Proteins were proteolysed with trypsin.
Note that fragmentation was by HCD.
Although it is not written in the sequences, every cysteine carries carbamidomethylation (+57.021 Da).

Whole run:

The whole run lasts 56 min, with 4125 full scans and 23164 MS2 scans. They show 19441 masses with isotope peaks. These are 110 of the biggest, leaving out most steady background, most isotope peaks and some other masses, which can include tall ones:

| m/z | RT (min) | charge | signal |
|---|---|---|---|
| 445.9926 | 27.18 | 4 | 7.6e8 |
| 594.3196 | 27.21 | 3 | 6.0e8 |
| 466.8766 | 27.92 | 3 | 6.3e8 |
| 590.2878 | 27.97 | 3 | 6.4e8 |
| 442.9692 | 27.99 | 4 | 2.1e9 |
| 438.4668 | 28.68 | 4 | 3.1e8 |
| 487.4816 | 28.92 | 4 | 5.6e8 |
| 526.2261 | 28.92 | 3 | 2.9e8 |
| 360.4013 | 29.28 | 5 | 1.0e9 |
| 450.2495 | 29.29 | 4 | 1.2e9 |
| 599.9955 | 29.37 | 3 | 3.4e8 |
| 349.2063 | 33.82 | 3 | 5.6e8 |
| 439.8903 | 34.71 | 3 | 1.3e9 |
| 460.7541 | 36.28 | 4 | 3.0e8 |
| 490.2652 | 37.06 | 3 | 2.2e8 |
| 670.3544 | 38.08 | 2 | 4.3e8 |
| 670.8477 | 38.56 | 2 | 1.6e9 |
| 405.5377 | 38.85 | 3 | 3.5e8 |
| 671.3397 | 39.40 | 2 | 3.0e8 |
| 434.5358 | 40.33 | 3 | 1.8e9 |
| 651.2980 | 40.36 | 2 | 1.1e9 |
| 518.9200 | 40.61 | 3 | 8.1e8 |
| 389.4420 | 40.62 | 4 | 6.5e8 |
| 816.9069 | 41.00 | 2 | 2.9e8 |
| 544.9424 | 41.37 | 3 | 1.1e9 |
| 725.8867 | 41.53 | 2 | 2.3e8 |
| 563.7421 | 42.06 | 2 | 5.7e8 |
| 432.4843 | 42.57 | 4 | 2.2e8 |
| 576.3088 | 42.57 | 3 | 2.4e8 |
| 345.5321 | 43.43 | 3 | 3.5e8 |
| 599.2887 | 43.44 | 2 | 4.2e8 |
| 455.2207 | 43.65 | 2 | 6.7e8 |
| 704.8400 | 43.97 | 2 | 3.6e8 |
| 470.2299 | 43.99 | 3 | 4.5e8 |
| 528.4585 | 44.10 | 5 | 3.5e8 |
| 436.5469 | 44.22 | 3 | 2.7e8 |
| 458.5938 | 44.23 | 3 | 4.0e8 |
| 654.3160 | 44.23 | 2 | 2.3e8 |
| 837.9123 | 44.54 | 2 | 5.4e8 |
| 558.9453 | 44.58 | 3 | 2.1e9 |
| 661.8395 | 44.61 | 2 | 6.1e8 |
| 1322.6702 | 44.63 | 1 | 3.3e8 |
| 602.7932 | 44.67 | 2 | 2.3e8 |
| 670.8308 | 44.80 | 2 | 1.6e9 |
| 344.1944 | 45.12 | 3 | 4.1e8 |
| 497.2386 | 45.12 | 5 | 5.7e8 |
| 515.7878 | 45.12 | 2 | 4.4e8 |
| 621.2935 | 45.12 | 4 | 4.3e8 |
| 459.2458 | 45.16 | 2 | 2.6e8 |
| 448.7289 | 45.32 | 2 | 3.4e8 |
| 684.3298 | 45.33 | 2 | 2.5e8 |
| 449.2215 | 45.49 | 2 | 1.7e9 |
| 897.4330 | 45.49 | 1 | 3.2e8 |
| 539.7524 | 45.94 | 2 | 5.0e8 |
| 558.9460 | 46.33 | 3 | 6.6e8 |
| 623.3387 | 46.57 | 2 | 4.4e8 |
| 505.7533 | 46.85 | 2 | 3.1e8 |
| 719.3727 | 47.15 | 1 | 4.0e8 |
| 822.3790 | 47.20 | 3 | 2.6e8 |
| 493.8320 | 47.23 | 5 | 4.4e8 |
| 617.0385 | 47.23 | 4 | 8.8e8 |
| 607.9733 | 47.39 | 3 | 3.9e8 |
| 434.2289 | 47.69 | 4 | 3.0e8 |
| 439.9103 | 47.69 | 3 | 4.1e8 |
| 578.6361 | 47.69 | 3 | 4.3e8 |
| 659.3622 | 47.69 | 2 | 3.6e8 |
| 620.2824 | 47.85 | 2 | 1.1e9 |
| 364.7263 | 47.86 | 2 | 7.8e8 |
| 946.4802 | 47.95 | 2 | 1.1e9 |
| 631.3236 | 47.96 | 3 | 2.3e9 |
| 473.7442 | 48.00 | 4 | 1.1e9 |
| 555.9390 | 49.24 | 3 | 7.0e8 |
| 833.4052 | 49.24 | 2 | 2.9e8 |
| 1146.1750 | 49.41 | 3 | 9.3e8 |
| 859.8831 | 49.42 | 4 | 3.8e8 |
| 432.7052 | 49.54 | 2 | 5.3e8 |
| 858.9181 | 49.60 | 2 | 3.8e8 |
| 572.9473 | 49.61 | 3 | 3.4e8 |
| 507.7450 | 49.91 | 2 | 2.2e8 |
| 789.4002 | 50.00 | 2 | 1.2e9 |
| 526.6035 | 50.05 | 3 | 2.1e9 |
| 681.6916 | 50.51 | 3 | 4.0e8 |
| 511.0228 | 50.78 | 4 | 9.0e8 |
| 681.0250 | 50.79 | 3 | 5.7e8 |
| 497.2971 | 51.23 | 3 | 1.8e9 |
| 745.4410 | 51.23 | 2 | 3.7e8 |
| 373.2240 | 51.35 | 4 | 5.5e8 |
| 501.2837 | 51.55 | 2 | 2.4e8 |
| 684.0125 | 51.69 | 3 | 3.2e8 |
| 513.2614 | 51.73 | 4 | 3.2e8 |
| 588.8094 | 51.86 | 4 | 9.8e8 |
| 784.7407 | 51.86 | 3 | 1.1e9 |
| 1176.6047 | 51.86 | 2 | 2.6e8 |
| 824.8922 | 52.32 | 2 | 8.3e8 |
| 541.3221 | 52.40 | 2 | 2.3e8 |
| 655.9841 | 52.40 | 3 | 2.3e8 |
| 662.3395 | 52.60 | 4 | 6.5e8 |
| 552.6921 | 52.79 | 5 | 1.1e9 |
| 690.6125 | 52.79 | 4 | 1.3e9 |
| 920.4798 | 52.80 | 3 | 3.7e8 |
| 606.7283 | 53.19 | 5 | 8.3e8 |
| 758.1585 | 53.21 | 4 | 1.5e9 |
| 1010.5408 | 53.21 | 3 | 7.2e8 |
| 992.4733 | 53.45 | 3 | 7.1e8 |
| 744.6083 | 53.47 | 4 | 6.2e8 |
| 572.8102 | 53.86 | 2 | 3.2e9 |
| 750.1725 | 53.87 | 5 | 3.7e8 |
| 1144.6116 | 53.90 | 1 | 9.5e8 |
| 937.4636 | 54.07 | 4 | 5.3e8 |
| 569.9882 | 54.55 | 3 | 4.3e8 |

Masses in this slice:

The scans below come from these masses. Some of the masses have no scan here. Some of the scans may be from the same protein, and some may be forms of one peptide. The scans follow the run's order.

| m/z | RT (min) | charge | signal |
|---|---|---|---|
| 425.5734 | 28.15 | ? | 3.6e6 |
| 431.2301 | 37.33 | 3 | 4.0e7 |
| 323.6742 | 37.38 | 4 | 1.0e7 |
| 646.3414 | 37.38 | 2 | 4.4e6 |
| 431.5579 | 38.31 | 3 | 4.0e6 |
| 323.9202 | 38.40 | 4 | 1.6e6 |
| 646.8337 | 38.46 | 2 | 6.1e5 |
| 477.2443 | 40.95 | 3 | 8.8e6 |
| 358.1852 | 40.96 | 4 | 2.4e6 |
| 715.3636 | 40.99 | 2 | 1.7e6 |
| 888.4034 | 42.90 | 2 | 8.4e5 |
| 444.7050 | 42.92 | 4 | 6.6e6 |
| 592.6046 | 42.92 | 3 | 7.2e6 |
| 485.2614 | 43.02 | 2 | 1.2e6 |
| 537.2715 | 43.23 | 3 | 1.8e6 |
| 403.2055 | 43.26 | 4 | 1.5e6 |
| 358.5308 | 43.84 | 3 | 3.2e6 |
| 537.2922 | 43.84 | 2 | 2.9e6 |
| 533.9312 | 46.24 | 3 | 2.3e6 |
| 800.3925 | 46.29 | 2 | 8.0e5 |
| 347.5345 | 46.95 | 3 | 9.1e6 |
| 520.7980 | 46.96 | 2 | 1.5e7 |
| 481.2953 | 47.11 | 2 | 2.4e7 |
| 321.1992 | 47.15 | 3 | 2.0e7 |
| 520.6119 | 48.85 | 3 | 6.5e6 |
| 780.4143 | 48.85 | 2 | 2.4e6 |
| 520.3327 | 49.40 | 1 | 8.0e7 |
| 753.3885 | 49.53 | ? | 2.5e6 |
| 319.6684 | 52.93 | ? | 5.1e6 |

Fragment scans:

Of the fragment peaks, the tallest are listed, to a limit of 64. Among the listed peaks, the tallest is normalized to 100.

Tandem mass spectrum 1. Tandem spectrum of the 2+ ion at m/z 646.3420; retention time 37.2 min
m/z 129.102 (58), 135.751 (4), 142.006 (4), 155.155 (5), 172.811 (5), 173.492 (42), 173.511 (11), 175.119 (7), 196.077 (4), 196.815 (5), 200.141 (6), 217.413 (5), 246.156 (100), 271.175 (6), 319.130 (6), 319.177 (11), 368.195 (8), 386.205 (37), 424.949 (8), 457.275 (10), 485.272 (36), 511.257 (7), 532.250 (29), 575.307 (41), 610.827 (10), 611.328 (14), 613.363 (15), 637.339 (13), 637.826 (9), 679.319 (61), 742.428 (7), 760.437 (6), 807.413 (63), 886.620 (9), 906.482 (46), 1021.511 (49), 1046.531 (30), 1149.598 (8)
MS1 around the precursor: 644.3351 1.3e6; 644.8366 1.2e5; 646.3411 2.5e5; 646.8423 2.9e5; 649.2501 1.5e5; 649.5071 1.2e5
Suggested sequence: AAKDVKFGNDAR
Confidence in the match: almost certain, 99%
Alternative assignments: none found
Peaks accounted for: y(1) 175.119, y(2) 246.156, y(5) 532.250, y(6) 679.319, y(7) 807.413, y(8) 906.482, y(9) 1021.511, y(9)++ 511.257, y(10) 1149.598, y(10)++ 575.307, y(11)++ 610.827, b(3) 271.175, b(4) 386.205, b(5) 485.272, b(6) 613.363, b(7) 760.437, b(10) 1046.531, b(4)-H2O 368.195, b(7)-H2O 742.428, a(5) 457.275, precursor-H2O++ 637.339, precursor-NH3++ 637.826, int AK 200.141, y(11)++ 13C 611.328

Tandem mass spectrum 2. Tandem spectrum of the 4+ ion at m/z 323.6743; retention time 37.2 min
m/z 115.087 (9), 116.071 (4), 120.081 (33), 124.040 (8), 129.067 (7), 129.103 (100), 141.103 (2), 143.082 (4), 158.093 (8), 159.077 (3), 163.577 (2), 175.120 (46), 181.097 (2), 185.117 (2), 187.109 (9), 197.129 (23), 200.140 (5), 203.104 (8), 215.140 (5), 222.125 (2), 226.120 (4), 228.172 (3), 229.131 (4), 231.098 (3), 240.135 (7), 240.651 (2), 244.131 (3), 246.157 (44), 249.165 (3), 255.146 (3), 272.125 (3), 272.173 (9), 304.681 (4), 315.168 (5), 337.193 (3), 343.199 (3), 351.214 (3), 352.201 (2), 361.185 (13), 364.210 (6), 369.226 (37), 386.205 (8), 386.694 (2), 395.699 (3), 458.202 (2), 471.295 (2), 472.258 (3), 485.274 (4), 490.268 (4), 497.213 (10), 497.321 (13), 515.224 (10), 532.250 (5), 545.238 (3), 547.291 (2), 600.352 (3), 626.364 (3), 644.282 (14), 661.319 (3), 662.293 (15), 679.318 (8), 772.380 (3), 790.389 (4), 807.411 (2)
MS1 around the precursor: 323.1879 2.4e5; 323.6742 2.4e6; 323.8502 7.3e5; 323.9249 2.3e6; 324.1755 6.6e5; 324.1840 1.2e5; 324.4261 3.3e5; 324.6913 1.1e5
The same neutral mass as scan 1, at another charge and at about the same time. Shared peaks include that scan's b(4), b(5), y(1), y(2), y(5), y(6) and y(7).
Suggested sequence: AAKDVKFGNDAR
Confidence in the match: almost certain, 99%
Alternative assignments: none found
Peaks accounted for: y(1) 175.120, y(2) 246.157, y(3) 361.185, y(3)++ 181.097, y(5) 532.250, y(6) 679.318, y(7) 807.411, b(2) 143.082, b(4) 386.205, b(5) 485.274, y(1)-NH3 158.093, y(2)-NH3 229.131, y(4)-NH3 458.202, y(5)-NH3 515.224, y(6)-NH3 662.293, y(7)-NH3 790.389, y(7)-NH3++ 395.699, a(2) 115.087, int AKD 315.168, int KDV 343.199, int KDVK 471.295, int DVKF 490.268, immonium F 120.081

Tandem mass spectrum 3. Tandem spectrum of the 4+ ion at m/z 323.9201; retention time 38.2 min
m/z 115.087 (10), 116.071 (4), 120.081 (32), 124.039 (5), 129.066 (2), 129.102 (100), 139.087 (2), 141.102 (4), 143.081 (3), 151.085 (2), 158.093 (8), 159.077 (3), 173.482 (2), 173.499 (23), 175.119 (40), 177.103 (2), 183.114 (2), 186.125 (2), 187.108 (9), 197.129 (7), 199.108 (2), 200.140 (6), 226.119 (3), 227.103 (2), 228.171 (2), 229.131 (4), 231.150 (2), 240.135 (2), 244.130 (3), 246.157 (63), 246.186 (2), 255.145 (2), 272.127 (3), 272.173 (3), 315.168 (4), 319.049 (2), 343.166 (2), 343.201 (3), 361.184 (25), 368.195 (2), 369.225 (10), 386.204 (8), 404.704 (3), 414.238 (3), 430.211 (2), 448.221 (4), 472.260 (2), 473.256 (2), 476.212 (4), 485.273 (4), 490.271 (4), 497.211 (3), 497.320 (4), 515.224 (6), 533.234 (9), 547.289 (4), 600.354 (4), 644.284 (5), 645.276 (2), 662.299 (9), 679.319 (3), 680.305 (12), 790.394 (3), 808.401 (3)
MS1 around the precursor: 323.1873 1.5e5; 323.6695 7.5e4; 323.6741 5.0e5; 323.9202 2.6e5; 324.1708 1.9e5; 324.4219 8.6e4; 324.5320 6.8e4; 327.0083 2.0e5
Relative to scan 1, the neutral mass is about 0.98 Da heavier. Recurring here: scan 1's b(4), b(5), y(1) and y(2). Shifted by that mass: that scan's y(5) to 533.234, y(6) to 680.305, y(7) to 808.401.
Suggested sequence: AAKDVKFGN[Deamidated]DAR
Confidence in the match: almost certain, 99%
Alternative assignments: none found
Peaks accounted for: y(1) 175.119, y(2) 246.157, y(3) 361.184, y(4) 476.212, y(5) 533.234, y(6) 680.305, y(7) 808.401, y(7)++ 404.704, b(2) 143.081, b(4) 386.204, b(5) 485.273, y(1)-NH3 158.093, y(2)-NH3 229.131, y(5)-H2O 515.224, y(6)-H2O 662.299, y(7)-H2O 790.394, b(4)-H2O 368.195, a(2) 115.087, int AK 200.140, int VK 228.171, int KD 244.130, int AKD 315.168, int KDV 343.201, int AKDV 414.238, int KFGN[Deamidated] 448.221, int DVKF 490.271, immonium F 120.081

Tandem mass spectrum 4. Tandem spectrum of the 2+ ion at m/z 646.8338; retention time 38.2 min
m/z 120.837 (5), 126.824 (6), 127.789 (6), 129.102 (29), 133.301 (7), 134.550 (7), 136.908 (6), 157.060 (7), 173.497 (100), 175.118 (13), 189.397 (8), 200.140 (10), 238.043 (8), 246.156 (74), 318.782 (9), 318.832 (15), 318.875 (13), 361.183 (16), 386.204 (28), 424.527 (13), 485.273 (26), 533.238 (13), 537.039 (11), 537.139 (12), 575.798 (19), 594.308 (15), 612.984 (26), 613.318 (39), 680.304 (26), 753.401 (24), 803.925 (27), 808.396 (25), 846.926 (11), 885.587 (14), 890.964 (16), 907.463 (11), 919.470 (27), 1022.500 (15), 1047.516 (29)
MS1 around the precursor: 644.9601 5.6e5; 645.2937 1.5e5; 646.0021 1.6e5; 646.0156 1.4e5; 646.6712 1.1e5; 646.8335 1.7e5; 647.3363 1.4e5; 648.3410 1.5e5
Same neutral mass as scan 3, at another charge and at about the same time. Recurring here: that scan's b(4), b(5), y(1), y(2), y(3), y(5), y(6) and y(7).
Suggested sequence: AAKDVKFGN[Deamidated]DAR
Confidence in the match: almost certain, 98%
Alternative assignments: none found
Peaks accounted for: y(1) 175.118, y(2) 246.156, y(3) 361.183, y(5) 533.238, y(6) 680.304, y(7) 808.396, y(8) 907.463, y(9) 1022.500, y(10)++ 575.798, b(4) 386.204, b(5) 485.273, b(10) 1047.516

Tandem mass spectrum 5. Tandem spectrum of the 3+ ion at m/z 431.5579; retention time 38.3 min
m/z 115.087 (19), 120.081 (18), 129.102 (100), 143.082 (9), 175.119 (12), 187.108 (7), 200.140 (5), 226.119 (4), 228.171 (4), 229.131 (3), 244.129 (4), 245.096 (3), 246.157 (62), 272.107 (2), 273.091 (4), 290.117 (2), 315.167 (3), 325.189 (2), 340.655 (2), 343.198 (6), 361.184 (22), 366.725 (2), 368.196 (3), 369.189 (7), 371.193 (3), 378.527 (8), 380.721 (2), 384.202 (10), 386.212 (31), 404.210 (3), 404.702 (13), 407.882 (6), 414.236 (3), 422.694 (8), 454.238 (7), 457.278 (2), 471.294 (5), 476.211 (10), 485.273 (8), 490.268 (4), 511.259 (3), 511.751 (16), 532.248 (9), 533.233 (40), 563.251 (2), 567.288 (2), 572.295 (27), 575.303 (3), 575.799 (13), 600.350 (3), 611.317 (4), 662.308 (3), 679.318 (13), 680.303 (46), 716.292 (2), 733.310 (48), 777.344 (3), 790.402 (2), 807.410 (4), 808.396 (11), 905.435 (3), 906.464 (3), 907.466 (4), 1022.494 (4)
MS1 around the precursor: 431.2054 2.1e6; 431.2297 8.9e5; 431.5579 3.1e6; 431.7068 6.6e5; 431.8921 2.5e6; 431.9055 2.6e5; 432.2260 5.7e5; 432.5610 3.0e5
The same neutral mass as scan 3, in a different charge state and at about the same time. Shared peaks include scan 3's y(1), y(2), y(3), y(4), y(5), y(6), y(7) and y(7)++.
Suggested sequence: AAKDVKFGN[Deamidated]DAR
Confidence in the match: almost certain, 99%
Alternative assignments: none found
Peaks accounted for: y(1) 175.119, y(2) 246.157, y(3) 361.184, y(4) 476.211, y(5) 533.233, y(6) 680.303, y(6)++ 340.655, y(7) 808.396, y(7)++ 404.702, y(8) 907.466, y(8)++ 454.238, y(9) 1022.494, y(9)++ 511.751, y(10)++ 575.799, y(10)+++ 384.202, y(11)++ 611.317, y(11)+++ 407.882, b(2) 143.082, b(5) 485.273, b(7)++ 380.721, y(2)-NH3 229.131, y(10)-NH3++ 567.288, b(4)-H2O 368.196, a(2) 115.087, a(5) 457.278, int AK 200.140, int VK 228.171, int KD 244.129, int AKD 315.167, int KDV 343.198, int AKDV 414.236, int KDVK 471.294, int DVKF 490.268, immonium F 120.081

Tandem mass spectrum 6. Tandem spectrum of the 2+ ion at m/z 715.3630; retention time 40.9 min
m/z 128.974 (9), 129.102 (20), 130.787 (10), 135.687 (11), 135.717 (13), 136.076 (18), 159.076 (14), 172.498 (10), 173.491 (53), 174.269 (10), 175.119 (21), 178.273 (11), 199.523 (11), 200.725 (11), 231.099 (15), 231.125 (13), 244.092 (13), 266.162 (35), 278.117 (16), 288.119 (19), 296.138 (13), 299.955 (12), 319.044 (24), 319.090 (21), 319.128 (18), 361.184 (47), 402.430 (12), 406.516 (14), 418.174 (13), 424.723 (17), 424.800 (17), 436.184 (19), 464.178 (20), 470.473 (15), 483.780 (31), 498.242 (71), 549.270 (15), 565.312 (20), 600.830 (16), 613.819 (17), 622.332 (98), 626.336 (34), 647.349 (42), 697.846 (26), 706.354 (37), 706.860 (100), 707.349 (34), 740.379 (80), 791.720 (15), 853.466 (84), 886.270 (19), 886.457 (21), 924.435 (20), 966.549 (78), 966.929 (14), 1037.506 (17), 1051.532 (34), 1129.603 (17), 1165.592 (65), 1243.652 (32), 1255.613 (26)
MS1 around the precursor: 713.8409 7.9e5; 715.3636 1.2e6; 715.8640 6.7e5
Suggested sequence: GEGGYLLNKHGER
Confidence in the match: almost certain, 99%
Alternative assignments: none found
Peaks accounted for: y(1) 175.119, y(3) 361.184, y(4) 498.242, y(5) 626.336, y(6) 740.379, y(7) 853.466, y(8) 966.549, y(8)++ 483.780, y(9) 1129.603, y(9)++ 565.312, y(11) 1243.652, y(11)++ 622.332, b(3) 244.092, b(5) 464.178, b(12) 1255.613, y(11)-NH3++ 613.819, b(10)-H2O 1051.532, a(2) 159.076, a(5) 436.184, precursor-H2O++ 706.354, precursor-NH3++ 706.860, int KH 266.162, immonium Y 136.076

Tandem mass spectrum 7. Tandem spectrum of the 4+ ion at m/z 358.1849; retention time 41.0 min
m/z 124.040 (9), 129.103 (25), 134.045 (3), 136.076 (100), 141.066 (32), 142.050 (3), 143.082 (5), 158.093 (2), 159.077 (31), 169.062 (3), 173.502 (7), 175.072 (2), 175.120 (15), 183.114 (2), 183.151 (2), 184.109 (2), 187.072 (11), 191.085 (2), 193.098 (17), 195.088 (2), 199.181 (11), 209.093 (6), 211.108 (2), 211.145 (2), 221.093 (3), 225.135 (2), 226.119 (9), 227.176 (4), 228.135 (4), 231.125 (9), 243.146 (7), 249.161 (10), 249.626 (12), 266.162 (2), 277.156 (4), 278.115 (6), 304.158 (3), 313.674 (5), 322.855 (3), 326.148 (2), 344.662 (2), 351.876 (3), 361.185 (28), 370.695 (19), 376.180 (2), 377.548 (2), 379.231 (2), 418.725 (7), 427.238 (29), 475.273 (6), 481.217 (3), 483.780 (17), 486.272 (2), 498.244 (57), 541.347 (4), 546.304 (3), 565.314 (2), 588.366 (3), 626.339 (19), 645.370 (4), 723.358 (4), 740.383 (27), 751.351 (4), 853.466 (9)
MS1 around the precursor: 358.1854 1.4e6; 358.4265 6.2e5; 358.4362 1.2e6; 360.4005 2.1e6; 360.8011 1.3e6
The same neutral mass as scan 6, in a different charge state and at about the same time. Shared peaks include scan 6's y(1), y(3), y(4), y(5), y(6), y(7), y(8)++ and y(9)++.
Suggested sequence: GEGGYLLNKHGER
Confidence in the match: almost certain, 99%
Alternative assignments: none found
Peaks accounted for: y(1) 175.120, y(3) 361.185, y(4) 498.244, y(4)++ 249.626, y(5) 626.339, y(5)++ 313.674, y(6) 740.383, y(6)++ 370.695, y(7) 853.466, y(7)++ 427.238, y(8)++ 483.780, y(8)+++ 322.855, y(9)++ 565.314, b(2) 187.072, y(1)-NH3 158.093, y(4)-NH3 481.217, y(6)-NH3 723.358, y(7)-NH3++ 418.725, b(2)-H2O 169.062, a(2) 159.077, int GY-CO 193.098, int HG 195.088, int LL-CO 199.181, int GY 221.093, int LL 227.176, int LN 228.135, int NK 243.146, int YL-CO 249.161, int KH 266.162, int YL 277.156, int GGY 278.115, immonium Y 136.076

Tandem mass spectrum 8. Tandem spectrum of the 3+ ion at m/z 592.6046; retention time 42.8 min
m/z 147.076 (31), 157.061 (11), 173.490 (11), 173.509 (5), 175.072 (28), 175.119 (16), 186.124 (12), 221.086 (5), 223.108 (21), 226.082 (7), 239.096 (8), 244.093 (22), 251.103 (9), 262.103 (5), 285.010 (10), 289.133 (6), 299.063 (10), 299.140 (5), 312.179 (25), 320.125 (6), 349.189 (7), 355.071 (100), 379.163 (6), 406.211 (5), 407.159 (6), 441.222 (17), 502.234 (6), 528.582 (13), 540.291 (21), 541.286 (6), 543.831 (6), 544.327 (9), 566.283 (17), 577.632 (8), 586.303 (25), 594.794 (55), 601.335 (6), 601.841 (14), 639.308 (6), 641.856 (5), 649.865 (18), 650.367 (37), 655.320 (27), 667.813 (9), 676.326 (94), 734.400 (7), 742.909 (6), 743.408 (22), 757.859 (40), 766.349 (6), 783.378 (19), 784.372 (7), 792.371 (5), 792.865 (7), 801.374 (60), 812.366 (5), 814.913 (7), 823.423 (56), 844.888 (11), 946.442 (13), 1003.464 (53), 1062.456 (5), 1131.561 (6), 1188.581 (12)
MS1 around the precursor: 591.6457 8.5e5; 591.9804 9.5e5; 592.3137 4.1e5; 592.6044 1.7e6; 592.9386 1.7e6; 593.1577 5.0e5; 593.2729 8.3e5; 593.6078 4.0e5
Suggested sequence: SSSYYGKGYQDVEHR
Confidence in the match: almost certain, 99%
Alternative assignments: none found
Peaks accounted for: y(1) 175.119, y(2) 312.179, y(3) 441.222, y(4) 540.291, y(5) 655.320, y(6) 783.378, y(7) 946.442, y(8) 1003.464, y(8)++ 502.234, y(9) 1131.561, y(9)++ 566.283, y(10) 1188.581, y(10)++ 594.794, y(11)++ 676.326, y(12)++ 757.859, y(13)++ 801.374, y(14)++ 844.888, b(2) 175.072, b(3) 262.103, y(6)-NH3 766.349, y(11)-NH3++ 667.813, y(13)-H2O++ 792.371, y(13)-NH3++ 792.865, b(2)-H2O 157.061, b(3)-H2O 244.093, b(4)-H2O 407.159, b(8)-H2O 812.366, a(2) 147.076, int GK 186.124, int SY-CO 223.108, int SY 251.103, int YGK 349.189, int YGKG 406.211

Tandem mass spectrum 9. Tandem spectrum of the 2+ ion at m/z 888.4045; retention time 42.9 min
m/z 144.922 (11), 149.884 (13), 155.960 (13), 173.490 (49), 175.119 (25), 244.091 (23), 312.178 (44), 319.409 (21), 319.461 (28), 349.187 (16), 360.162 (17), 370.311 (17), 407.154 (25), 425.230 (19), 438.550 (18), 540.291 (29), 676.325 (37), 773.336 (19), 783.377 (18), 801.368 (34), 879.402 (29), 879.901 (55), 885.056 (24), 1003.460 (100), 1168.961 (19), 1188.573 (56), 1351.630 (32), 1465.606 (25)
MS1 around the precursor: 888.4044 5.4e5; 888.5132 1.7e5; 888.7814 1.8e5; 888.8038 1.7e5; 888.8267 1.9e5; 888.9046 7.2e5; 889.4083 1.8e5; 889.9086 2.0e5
The same neutral mass as scan 8, at another charge and at about the same time. Recurring here: that scan's y(1), y(2), y(4), y(6), y(8), y(10), y(11)++ and y(13)++.
Suggested sequence: SSSYYGKGYQDVEHR
Confidence in the match: almost certain, 99%
Alternative assignments: none found
Peaks accounted for: y(1) 175.119, y(2) 312.178, y(4) 540.291, y(6) 783.377, y(8) 1003.460, y(10) 1188.573, y(11) 1351.630, y(11)++ 676.325, y(13)++ 801.368, b(7) 773.336, b(3)-H2O 244.091, b(4)-H2O 407.154, precursor-H2O++ 879.402, precursor-NH3++ 879.901, int YGK 349.187

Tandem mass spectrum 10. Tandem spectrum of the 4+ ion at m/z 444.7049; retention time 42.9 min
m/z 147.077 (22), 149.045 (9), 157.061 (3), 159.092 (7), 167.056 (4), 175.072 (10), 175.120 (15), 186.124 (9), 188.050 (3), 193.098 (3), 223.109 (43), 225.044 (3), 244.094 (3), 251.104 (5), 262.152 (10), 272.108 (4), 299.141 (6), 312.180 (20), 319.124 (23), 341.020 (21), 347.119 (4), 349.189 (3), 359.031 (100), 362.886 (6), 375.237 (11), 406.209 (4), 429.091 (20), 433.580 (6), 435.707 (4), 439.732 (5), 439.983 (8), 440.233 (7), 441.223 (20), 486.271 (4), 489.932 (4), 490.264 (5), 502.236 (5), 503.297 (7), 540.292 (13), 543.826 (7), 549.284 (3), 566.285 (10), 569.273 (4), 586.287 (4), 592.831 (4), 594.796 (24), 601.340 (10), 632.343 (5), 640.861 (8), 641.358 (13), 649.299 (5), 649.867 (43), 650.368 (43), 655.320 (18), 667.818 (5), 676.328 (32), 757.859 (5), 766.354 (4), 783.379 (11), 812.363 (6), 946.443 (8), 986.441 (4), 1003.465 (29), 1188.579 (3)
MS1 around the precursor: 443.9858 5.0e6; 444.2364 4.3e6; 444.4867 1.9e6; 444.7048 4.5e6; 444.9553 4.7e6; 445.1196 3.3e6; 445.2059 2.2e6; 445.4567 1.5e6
Same neutral mass as scan 8, in a different charge state and at about the same time. Shared peaks include that scan's y(7), y(8), y(8)++, y(9)++, y(10), y(10)++, y(11)++ and y(12)++.
Suggested sequence: SSSYYGKGYQDVEHR
Confidence in the match: almost certain, 99%
Alternative assignments: none found
Peaks accounted for: y(1) 175.120, y(2) 312.180, y(3) 441.223, y(4) 540.292, y(5) 655.320, y(6) 783.379, y(7) 946.443, y(8) 1003.465, y(8)++ 502.236, y(9)++ 566.285, y(10) 1188.579, y(10)++ 594.796, y(11)++ 676.328, y(12)++ 757.859, b(2) 175.072, y(6)-NH3 766.354, y(8)-NH3 986.441, y(10)-NH3++ 586.287, y(11)-NH3++ 667.818, b(2)-H2O 157.061, b(3)-H2O 244.094, b(8)-H2O 812.363, a(2) 147.077, int YGK 349.189, int YGKG 406.209

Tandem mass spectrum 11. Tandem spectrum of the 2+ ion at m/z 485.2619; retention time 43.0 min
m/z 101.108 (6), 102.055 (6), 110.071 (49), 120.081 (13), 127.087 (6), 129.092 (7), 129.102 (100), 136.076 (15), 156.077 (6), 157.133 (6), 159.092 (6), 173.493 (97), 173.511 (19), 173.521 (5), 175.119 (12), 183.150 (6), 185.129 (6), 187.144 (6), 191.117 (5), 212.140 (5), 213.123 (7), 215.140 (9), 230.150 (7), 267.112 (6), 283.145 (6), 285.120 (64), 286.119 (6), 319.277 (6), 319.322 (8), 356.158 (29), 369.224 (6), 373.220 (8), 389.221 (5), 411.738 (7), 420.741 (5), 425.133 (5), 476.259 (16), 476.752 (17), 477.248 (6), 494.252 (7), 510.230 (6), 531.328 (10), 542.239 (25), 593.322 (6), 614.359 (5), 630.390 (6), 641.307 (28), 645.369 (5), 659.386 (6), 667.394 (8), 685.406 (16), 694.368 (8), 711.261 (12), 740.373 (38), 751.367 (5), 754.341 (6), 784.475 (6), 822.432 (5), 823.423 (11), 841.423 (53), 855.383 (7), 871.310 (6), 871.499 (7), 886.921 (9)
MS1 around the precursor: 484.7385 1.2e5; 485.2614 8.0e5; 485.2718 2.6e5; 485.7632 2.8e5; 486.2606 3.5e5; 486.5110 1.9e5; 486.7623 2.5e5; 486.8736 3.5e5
Suggested sequence: KTVVWAHE
Confidence in the match: almost certain, 99%
Alternative assignments: none found
Peaks accounted for: y(2) 285.120, y(3) 356.158, y(4) 542.239, y(5) 641.307, y(6) 740.373, y(7) 841.423, b(2) 230.150, b(6) 685.406, b(7)++ 411.738, y(2)-H2O 267.112, b(2)-H2O 212.140, b(2)-NH3 213.123, b(6)-H2O 667.394, a(1) 101.108, precursor-H2O++ 476.259, precursor-NH3++ 476.752, int VWAH 494.252, immonium E 102.055, immonium H 110.071, immonium W 159.092

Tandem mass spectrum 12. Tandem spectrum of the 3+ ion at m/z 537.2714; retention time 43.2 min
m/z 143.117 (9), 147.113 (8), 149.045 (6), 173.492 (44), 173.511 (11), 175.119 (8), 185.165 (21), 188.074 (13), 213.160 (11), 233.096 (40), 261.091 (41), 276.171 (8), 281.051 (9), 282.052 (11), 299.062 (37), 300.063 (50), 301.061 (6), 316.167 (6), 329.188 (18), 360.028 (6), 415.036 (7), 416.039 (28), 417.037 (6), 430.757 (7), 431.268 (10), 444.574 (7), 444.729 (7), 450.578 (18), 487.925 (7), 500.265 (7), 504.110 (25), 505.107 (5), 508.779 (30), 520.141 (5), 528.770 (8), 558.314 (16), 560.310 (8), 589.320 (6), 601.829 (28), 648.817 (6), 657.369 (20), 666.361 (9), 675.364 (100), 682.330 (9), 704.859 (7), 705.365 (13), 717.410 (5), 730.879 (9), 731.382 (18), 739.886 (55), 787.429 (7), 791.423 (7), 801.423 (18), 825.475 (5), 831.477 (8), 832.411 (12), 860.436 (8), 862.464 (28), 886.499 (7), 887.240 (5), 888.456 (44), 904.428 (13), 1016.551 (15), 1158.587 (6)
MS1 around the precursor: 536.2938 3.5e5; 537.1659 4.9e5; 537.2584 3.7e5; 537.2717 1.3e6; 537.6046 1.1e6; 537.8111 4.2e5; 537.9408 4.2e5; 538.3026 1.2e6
Suggested sequence: MEFSVKSGSPEKQR
Confidence in the match: almost certain, 99%
Alternative assignments: none found
Peaks accounted for: y(1) 175.119, y(5) 657.369, y(5)++ 329.188, y(7) 801.423, y(8) 888.456, y(8)++ 444.729, y(9) 1016.551, y(9)++ 508.779, y(10)++ 558.314, y(11)++ 601.829, y(12)++ 675.364, y(12)+++ 450.578, y(13)++ 739.886, b(2) 261.091, y(9)-NH3++ 500.265, y(12)-H2O++ 666.361, y(13)-H2O++ 730.879, a(2) 233.096

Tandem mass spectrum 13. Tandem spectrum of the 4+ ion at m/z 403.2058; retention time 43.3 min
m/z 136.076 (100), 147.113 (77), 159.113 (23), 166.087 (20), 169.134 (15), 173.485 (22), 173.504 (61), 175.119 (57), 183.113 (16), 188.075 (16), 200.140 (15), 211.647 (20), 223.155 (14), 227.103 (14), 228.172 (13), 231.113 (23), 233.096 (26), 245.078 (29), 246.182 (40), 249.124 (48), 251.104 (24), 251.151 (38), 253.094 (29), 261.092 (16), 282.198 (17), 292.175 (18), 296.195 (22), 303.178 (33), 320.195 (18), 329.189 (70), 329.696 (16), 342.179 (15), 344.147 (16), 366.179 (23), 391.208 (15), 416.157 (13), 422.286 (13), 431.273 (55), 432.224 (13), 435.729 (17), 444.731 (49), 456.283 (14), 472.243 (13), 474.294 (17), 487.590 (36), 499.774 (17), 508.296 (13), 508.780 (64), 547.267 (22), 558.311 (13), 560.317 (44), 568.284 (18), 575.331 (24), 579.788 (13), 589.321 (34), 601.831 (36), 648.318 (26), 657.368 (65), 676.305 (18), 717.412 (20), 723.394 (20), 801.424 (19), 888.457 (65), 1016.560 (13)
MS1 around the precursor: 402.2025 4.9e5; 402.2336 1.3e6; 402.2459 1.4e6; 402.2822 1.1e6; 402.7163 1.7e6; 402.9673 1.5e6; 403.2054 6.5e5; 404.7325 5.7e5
Same neutral mass as scan 12, at another charge and at about the same time. Shared peaks include that scan's y(5)++, y(7), y(8), y(8)++, y(9), y(9)++, y(10)++ and y(11)++.
Suggested sequence: MEFSVKSGSPEKQR
Confidence in the match: almost certain, 99%
Alternative assignments: none found
Peaks accounted for: y(1) 175.119, y(2) 303.178, y(3) 431.273, y(4) 560.317, y(5) 657.368, y(5)++ 329.189, y(7) 801.424, y(8) 888.457, y(8)++ 444.731, y(9) 1016.560, y(9)++ 508.780, y(10)++ 558.311, y(11)++ 601.831, b(2) 261.092, y(8)-H2O++ 435.729, y(9)-H2O++ 499.774, a(2) 233.096

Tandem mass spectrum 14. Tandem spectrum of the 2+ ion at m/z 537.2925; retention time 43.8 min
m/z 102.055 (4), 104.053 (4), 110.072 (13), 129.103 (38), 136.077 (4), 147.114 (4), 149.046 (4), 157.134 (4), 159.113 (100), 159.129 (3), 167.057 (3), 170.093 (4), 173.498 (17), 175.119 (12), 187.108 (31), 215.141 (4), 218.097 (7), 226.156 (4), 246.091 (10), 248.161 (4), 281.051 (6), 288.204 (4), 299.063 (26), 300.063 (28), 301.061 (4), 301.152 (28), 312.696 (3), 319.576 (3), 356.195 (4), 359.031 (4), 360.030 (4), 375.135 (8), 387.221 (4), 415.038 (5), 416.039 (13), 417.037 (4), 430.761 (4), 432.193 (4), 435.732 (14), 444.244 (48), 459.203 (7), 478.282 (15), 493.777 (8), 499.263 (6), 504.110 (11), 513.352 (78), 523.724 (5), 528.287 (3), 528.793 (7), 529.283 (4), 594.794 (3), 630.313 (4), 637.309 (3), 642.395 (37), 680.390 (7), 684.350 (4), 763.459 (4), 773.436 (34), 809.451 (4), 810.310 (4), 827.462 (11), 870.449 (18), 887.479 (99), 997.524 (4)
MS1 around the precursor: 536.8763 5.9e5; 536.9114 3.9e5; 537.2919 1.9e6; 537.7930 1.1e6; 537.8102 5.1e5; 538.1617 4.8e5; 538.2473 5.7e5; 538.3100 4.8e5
Suggested sequence: SVNMEPKLR
Confidence in the match: almost certain, 99%
Alternative assignments: none found
Peaks accounted for: y(1) 175.119, y(2) 288.204, y(4) 513.352, y(5) 642.395, y(6) 773.436, y(6)++ 387.221, y(7) 887.479, y(7)++ 444.244, y(8)++ 493.777, b(2) 187.108, b(3) 301.152, b(4) 432.193, y(5)-H2O++ 312.696, y(7)-NH3 870.449, y(7)-NH3++ 435.732, a(2) 159.113, precursor-H2O++ 528.287, int NM-CO 218.097, int PK 226.156, int NM 246.091, int NME 375.135, immonium E 102.055, immonium M 104.053

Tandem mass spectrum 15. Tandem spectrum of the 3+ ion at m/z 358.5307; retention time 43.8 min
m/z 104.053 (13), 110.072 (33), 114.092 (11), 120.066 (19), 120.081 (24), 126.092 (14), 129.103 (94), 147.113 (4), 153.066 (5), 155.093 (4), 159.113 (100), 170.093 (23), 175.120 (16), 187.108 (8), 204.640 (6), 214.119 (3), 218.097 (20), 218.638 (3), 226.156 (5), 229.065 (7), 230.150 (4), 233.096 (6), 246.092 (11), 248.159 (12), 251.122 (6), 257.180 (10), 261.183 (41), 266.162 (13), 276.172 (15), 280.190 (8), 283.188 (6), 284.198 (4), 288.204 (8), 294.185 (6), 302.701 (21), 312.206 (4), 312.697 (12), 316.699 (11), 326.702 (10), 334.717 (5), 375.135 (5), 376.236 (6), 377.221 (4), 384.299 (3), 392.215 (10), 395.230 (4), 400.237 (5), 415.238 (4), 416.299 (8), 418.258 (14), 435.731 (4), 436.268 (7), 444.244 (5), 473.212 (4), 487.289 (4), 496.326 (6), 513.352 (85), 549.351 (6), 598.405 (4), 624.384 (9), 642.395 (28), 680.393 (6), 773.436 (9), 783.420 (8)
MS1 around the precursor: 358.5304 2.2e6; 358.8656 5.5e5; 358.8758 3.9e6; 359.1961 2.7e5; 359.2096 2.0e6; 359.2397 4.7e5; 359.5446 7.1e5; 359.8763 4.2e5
Same neutral mass as scan 14, in a different charge state and at about the same time. The peaks in common include scan 14's b(2), y(1), y(2), y(4), y(5), y(6) and y(7)++.
Suggested sequence: SVNMEPKLR
Confidence in the match: almost certain, 99%
Alternative assignments: none found
Peaks accounted for: y(1) 175.120, y(2) 288.204, y(3) 416.299, y(4) 513.352, y(4)++ 257.180, y(5) 642.395, y(6) 773.436, y(7)++ 444.244, b(2) 187.108, y(4)-NH3 496.326, y(5)-H2O 624.384, y(5)-H2O++ 312.697, y(7)-NH3++ 435.731, a(2) 159.113, int NME 375.135, immonium M 104.053

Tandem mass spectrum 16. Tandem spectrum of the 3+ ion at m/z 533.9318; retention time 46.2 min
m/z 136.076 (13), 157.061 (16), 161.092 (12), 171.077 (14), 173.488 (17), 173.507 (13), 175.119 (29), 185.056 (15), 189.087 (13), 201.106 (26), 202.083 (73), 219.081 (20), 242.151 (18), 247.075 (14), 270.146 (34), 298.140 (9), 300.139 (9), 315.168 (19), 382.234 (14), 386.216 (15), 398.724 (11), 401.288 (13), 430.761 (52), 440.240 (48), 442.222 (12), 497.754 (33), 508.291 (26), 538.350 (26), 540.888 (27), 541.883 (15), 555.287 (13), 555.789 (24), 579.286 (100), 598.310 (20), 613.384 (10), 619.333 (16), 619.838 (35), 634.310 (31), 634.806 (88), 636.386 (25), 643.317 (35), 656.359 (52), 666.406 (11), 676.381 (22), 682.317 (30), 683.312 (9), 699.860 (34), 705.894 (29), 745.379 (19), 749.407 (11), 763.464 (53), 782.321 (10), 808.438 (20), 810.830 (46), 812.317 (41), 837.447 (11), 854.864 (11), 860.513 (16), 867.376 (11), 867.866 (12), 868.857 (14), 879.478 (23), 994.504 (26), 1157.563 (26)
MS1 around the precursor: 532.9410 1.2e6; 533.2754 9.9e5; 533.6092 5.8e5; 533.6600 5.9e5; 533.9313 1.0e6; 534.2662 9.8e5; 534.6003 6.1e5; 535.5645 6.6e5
Suggested sequence: SNLQYDAGDKGIYR
Confidence in the match: almost certain, 99%
Alternative assignments: none found
Peaks accounted for: y(1) 175.119, y(4) 508.291, y(5) 636.386, y(7) 808.438, y(8) 879.478, y(8)++ 440.240, y(9) 994.504, y(9)++ 497.754, y(10) 1157.563, y(10)++ 579.286, y(11)++ 643.317, y(12)++ 699.860, b(2) 202.083, b(3) 315.168, y(11)-H2O++ 634.310, y(11)-NH3++ 634.806, b(2)-NH3 185.056, b(3)-NH3 298.140, int LQ 242.151, immonium Y 136.076

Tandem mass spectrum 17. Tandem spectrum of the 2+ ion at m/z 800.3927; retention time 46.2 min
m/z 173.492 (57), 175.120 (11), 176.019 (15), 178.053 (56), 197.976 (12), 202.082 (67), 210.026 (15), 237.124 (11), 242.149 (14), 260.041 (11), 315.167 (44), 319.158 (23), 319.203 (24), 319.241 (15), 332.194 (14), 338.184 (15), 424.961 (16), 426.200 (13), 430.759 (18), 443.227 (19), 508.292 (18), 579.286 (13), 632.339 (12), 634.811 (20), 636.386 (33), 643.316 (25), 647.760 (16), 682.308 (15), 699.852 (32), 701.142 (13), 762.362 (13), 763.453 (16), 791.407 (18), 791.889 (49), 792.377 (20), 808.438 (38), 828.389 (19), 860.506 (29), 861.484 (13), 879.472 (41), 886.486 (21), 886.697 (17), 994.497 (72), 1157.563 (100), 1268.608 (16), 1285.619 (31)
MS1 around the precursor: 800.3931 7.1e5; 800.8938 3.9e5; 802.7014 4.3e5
The same neutral mass as scan 16, at another charge and at about the same time. Recurring here: scan 16's y(5), y(7), y(8), y(9), y(10), y(10)++, y(11)++ and y(12)++.
Suggested sequence: SNLQYDAGDKGIYR
Confidence in the match: almost certain, 99%
Alternative assignments: none found
Peaks accounted for: y(1) 175.120, y(2) 338.184, y(4) 508.292, y(5) 636.386, y(7) 808.438, y(8) 879.472, y(9) 994.497, y(10) 1157.563, y(10)++ 579.286, y(11) 1285.619, y(11)++ 643.316, y(12)++ 699.852, b(2) 202.082, b(3) 315.167, b(4) 443.227, y(7)-NH3 791.407, y(11)-NH3 1268.608, b(4)-NH3 426.200, precursor-NH3++ 791.889, int LQ 242.149

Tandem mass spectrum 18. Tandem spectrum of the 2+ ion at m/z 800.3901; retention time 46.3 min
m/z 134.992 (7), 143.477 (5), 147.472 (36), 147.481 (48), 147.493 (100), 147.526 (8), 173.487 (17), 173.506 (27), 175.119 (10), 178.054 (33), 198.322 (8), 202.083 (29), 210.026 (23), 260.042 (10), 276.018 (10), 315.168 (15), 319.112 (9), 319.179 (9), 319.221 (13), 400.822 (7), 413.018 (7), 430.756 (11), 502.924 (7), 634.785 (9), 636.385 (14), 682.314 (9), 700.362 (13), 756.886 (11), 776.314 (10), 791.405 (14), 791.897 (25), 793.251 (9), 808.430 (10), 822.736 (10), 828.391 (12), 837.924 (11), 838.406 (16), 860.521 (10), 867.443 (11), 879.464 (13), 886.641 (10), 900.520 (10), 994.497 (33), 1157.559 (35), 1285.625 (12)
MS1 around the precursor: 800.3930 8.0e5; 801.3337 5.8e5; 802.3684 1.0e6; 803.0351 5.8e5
Same precursor as scan 17 and at about the same time. The peaks in common include that scan's b(3), y(1), y(5), y(7), y(8), y(9), y(10) and y(11).
Suggested sequence: SNLQYDAGDKGIYR
Confidence in the match: almost certain, 99%
Alternative assignments: none found
Peaks accounted for: y(1) 175.119, y(5) 636.385, y(7) 808.430, y(8) 879.464, y(9) 994.497, y(10) 1157.559, y(11) 1285.625, y(13)++ 756.886, b(2) 202.083, b(3) 315.168, y(7)-NH3 791.405

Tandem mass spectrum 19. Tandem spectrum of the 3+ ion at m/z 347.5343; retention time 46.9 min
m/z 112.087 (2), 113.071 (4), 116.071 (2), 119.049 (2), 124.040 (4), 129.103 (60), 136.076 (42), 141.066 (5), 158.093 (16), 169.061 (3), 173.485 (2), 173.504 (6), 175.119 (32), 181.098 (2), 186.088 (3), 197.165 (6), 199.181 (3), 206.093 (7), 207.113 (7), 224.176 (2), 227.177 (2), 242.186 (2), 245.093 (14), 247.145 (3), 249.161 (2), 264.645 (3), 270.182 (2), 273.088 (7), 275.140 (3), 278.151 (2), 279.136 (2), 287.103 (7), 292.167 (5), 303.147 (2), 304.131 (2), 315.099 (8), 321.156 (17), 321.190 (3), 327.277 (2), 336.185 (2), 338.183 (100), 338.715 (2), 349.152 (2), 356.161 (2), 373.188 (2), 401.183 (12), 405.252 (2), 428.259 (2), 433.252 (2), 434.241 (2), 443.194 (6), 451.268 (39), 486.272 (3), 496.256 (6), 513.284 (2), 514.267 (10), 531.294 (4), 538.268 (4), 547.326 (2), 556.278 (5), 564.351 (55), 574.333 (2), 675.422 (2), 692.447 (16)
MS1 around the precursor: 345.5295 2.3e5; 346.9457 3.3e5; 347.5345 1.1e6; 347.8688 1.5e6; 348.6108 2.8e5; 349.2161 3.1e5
Suggested sequence: NAYKLIYR
Confidence in the match: almost certain, 98%
Alternative assignments: none found
Peaks accounted for: y(1) 175.119, y(2) 338.183, y(3) 451.268, y(4) 564.351, y(5) 692.447, y(6)++ 428.259, b(2) 186.088, b(3) 349.152, y(3)-NH3 434.241, y(4)-NH3 547.326, y(5)-NH3 675.422, b(2)-NH3 169.061, a(2) 158.093, a(3) 321.156, int LI-CO 199.181, int LI 227.177, int KL 242.186, int YK 292.167, int YKL 405.252, immonium R-NH3 112.087, immonium Y 136.076

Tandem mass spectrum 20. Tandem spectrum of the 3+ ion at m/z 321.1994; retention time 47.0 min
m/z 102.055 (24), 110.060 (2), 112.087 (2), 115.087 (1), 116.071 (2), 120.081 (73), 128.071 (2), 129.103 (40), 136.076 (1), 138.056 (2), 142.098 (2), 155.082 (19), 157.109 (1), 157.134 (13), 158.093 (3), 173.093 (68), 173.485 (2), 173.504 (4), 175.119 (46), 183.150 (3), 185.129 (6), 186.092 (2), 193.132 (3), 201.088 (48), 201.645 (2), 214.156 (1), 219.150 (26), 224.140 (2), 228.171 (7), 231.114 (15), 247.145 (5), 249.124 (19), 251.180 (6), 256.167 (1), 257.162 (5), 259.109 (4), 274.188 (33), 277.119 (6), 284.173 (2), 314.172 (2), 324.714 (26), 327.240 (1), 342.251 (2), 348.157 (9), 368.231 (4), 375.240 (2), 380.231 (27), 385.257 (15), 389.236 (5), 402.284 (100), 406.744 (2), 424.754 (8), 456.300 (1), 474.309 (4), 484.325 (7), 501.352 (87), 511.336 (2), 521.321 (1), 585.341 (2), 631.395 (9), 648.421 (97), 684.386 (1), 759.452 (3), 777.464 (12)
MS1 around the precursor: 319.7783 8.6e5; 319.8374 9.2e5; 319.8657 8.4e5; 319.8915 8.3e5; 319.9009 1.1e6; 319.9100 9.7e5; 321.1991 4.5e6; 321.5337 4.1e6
Suggested sequence: LAEFVKVR
Confidence in the match: almost certain, 99%
Alternative assignments: none found
Peaks accounted for: y(1) 175.119, y(2) 274.188, y(3) 402.284, y(3)++ 201.645, y(4) 501.352, y(4)++ 251.180, y(5) 648.421, y(5)++ 324.714, y(6) 777.464, y(6)++ 389.236, y(7)++ 424.754, b(2) 185.129, b(3) 314.172, y(1)-H2O 157.109, y(1)-NH3 158.093, y(2)-NH3 257.162, y(3)-NH3 385.257, y(3)-NH3++ 193.132, y(4)-NH3 484.325, y(5)-NH3 631.395, y(6)-H2O 759.452, y(6)-H2O++ 380.231, a(2) 157.134, int AE-CO 173.093, int AE 201.088, int FV-CO 219.150, int VK 228.171, int FV 247.145, int EF-CO 249.124, int EF-H2O 259.109, int EF 277.119, int VKV 327.240, int AEF 348.157, int FVK 375.240, int FVKV 474.309, immonium E 102.055, immonium R-NH3 112.087, immonium F 120.081

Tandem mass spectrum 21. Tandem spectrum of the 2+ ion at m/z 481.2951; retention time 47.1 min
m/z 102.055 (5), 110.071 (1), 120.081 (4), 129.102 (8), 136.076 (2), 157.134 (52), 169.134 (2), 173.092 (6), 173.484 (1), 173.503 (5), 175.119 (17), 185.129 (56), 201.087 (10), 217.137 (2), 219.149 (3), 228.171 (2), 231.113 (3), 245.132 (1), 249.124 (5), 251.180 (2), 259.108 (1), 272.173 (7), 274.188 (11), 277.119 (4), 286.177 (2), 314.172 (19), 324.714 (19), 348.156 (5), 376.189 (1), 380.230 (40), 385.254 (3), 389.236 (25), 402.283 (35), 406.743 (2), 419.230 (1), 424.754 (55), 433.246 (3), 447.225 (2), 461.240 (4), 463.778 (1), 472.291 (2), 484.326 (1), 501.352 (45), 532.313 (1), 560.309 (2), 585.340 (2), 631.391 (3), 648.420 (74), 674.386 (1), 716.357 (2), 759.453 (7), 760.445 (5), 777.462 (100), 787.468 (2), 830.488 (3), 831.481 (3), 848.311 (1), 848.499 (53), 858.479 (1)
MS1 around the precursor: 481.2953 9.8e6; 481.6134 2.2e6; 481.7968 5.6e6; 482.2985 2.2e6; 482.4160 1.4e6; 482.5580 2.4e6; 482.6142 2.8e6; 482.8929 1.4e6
Same neutral mass as scan 20, at another charge and at about the same time. The peaks in common include scan 20's y(3), y(4), y(4)++, y(5), y(5)++, y(6), y(6)++ and y(7)++.
Suggested sequence: LAEFVKVR
Confidence in the match: almost certain, 99%
Alternative assignments: none found
Peaks accounted for: y(1) 175.119, y(2) 274.188, y(3) 402.283, y(4) 501.352, y(4)++ 251.180, y(5) 648.420, y(5)++ 324.714, y(6) 777.462, y(6)++ 389.236, y(7) 848.499, y(7)++ 424.754, b(2) 185.129, b(3) 314.172, b(4) 461.240, b(5) 560.309, b(7) 787.468, y(3)-NH3 385.254, y(4)-NH3 484.326, y(5)-NH3 631.391, y(6)-H2O 759.453, y(6)-H2O++ 380.230, y(7)-H2O 830.488, y(7)-NH3 831.481, a(2) 157.134, a(3) 286.177, a(4) 433.246, a(5) 532.313, precursor-H2O++ 472.291, int AE-CO 173.092, int AE 201.087, int VK 228.171, int EF-CO 249.124, int EF-H2O 259.108, int EF 277.119, int AEF 348.156, int EFV 376.189, int AEFV 447.225, immonium E 102.055, immonium F 120.081

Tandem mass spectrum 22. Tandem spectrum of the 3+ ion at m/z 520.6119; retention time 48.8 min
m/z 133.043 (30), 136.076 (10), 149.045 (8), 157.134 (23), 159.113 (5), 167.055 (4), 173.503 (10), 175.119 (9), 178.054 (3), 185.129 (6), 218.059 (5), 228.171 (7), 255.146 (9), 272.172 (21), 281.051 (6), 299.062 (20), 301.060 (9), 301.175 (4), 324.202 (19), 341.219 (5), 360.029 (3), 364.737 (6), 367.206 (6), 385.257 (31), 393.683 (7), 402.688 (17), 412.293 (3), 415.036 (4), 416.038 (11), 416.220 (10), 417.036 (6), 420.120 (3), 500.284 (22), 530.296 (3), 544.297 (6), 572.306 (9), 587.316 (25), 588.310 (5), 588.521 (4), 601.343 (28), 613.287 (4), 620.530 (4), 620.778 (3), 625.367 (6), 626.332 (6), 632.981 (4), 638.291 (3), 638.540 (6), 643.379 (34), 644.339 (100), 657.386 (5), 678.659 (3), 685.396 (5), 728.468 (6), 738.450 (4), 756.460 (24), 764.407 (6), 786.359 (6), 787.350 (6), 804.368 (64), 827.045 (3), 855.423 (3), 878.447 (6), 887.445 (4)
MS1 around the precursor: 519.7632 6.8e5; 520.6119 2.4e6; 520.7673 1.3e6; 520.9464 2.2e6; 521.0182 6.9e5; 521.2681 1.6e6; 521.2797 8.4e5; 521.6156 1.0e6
Suggested sequence: VKIASSGLCGSDLPR
Confidence in the match: almost certain, 99%
Alternative assignments: none found
Peaks accounted for: y(1) 175.119, y(2) 272.172, y(3) 385.257, y(4) 500.284, y(5) 587.316, y(6) 644.339, y(7) 804.368, y(7)++ 402.688, b(2) 228.171, b(4) 412.293, b(7) 643.379, b(8) 756.460, y(2)-NH3 255.146, y(6)-H2O 626.332, y(7)-H2O 786.359, y(7)-H2O++ 393.683, b(7)-H2O 625.367, b(8)-H2O 738.450, a(8) 728.468, int IA-CO 157.134, int IA 185.129, int CG 218.059, int CGSD 420.120, immonium C(cam) 133.043

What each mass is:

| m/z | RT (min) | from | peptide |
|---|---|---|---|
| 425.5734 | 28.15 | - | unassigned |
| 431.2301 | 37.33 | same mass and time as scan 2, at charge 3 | AAKDVKFGNDAR |
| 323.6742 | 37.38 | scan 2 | AAKDVKFGNDAR |
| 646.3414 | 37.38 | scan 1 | AAKDVKFGNDAR |
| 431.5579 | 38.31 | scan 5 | AAKDVKFGN[Deamidated]DAR |
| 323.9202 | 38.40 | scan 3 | AAKDVKFGN[Deamidated]DAR |
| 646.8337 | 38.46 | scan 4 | AAKDVKFGN[Deamidated]DAR |
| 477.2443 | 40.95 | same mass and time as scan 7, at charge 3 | GEGGYLLNKHGER |
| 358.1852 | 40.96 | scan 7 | GEGGYLLNKHGER |
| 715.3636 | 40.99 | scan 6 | GEGGYLLNKHGER |
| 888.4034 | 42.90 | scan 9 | SSSYYGKGYQDVEHR |
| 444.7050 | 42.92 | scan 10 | SSSYYGKGYQDVEHR |
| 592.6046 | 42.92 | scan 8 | SSSYYGKGYQDVEHR |
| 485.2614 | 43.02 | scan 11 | KTVVWAHE |
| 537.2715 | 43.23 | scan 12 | MEFSVKSGSPEKQR |
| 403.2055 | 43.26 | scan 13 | MEFSVKSGSPEKQR |
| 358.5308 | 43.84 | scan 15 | SVNMEPKLR |
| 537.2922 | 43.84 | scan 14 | SVNMEPKLR |
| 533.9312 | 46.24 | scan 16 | SNLQYDAGDKGIYR |
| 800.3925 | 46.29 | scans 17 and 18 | SNLQYDAGDKGIYR |
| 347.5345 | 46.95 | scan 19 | NAYKLIYR |
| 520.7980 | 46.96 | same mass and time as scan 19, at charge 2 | NAYKLIYR |
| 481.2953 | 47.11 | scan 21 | LAEFVKVR |
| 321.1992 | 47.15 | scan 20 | LAEFVKVR |
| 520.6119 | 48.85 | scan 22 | VKIASSGLCGSDLPR |
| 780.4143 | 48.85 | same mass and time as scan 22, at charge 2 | VKIASSGLCGSDLPR |
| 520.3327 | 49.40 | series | likely a PEG-type polymer or detergent, in a series with steps of C2H4O |
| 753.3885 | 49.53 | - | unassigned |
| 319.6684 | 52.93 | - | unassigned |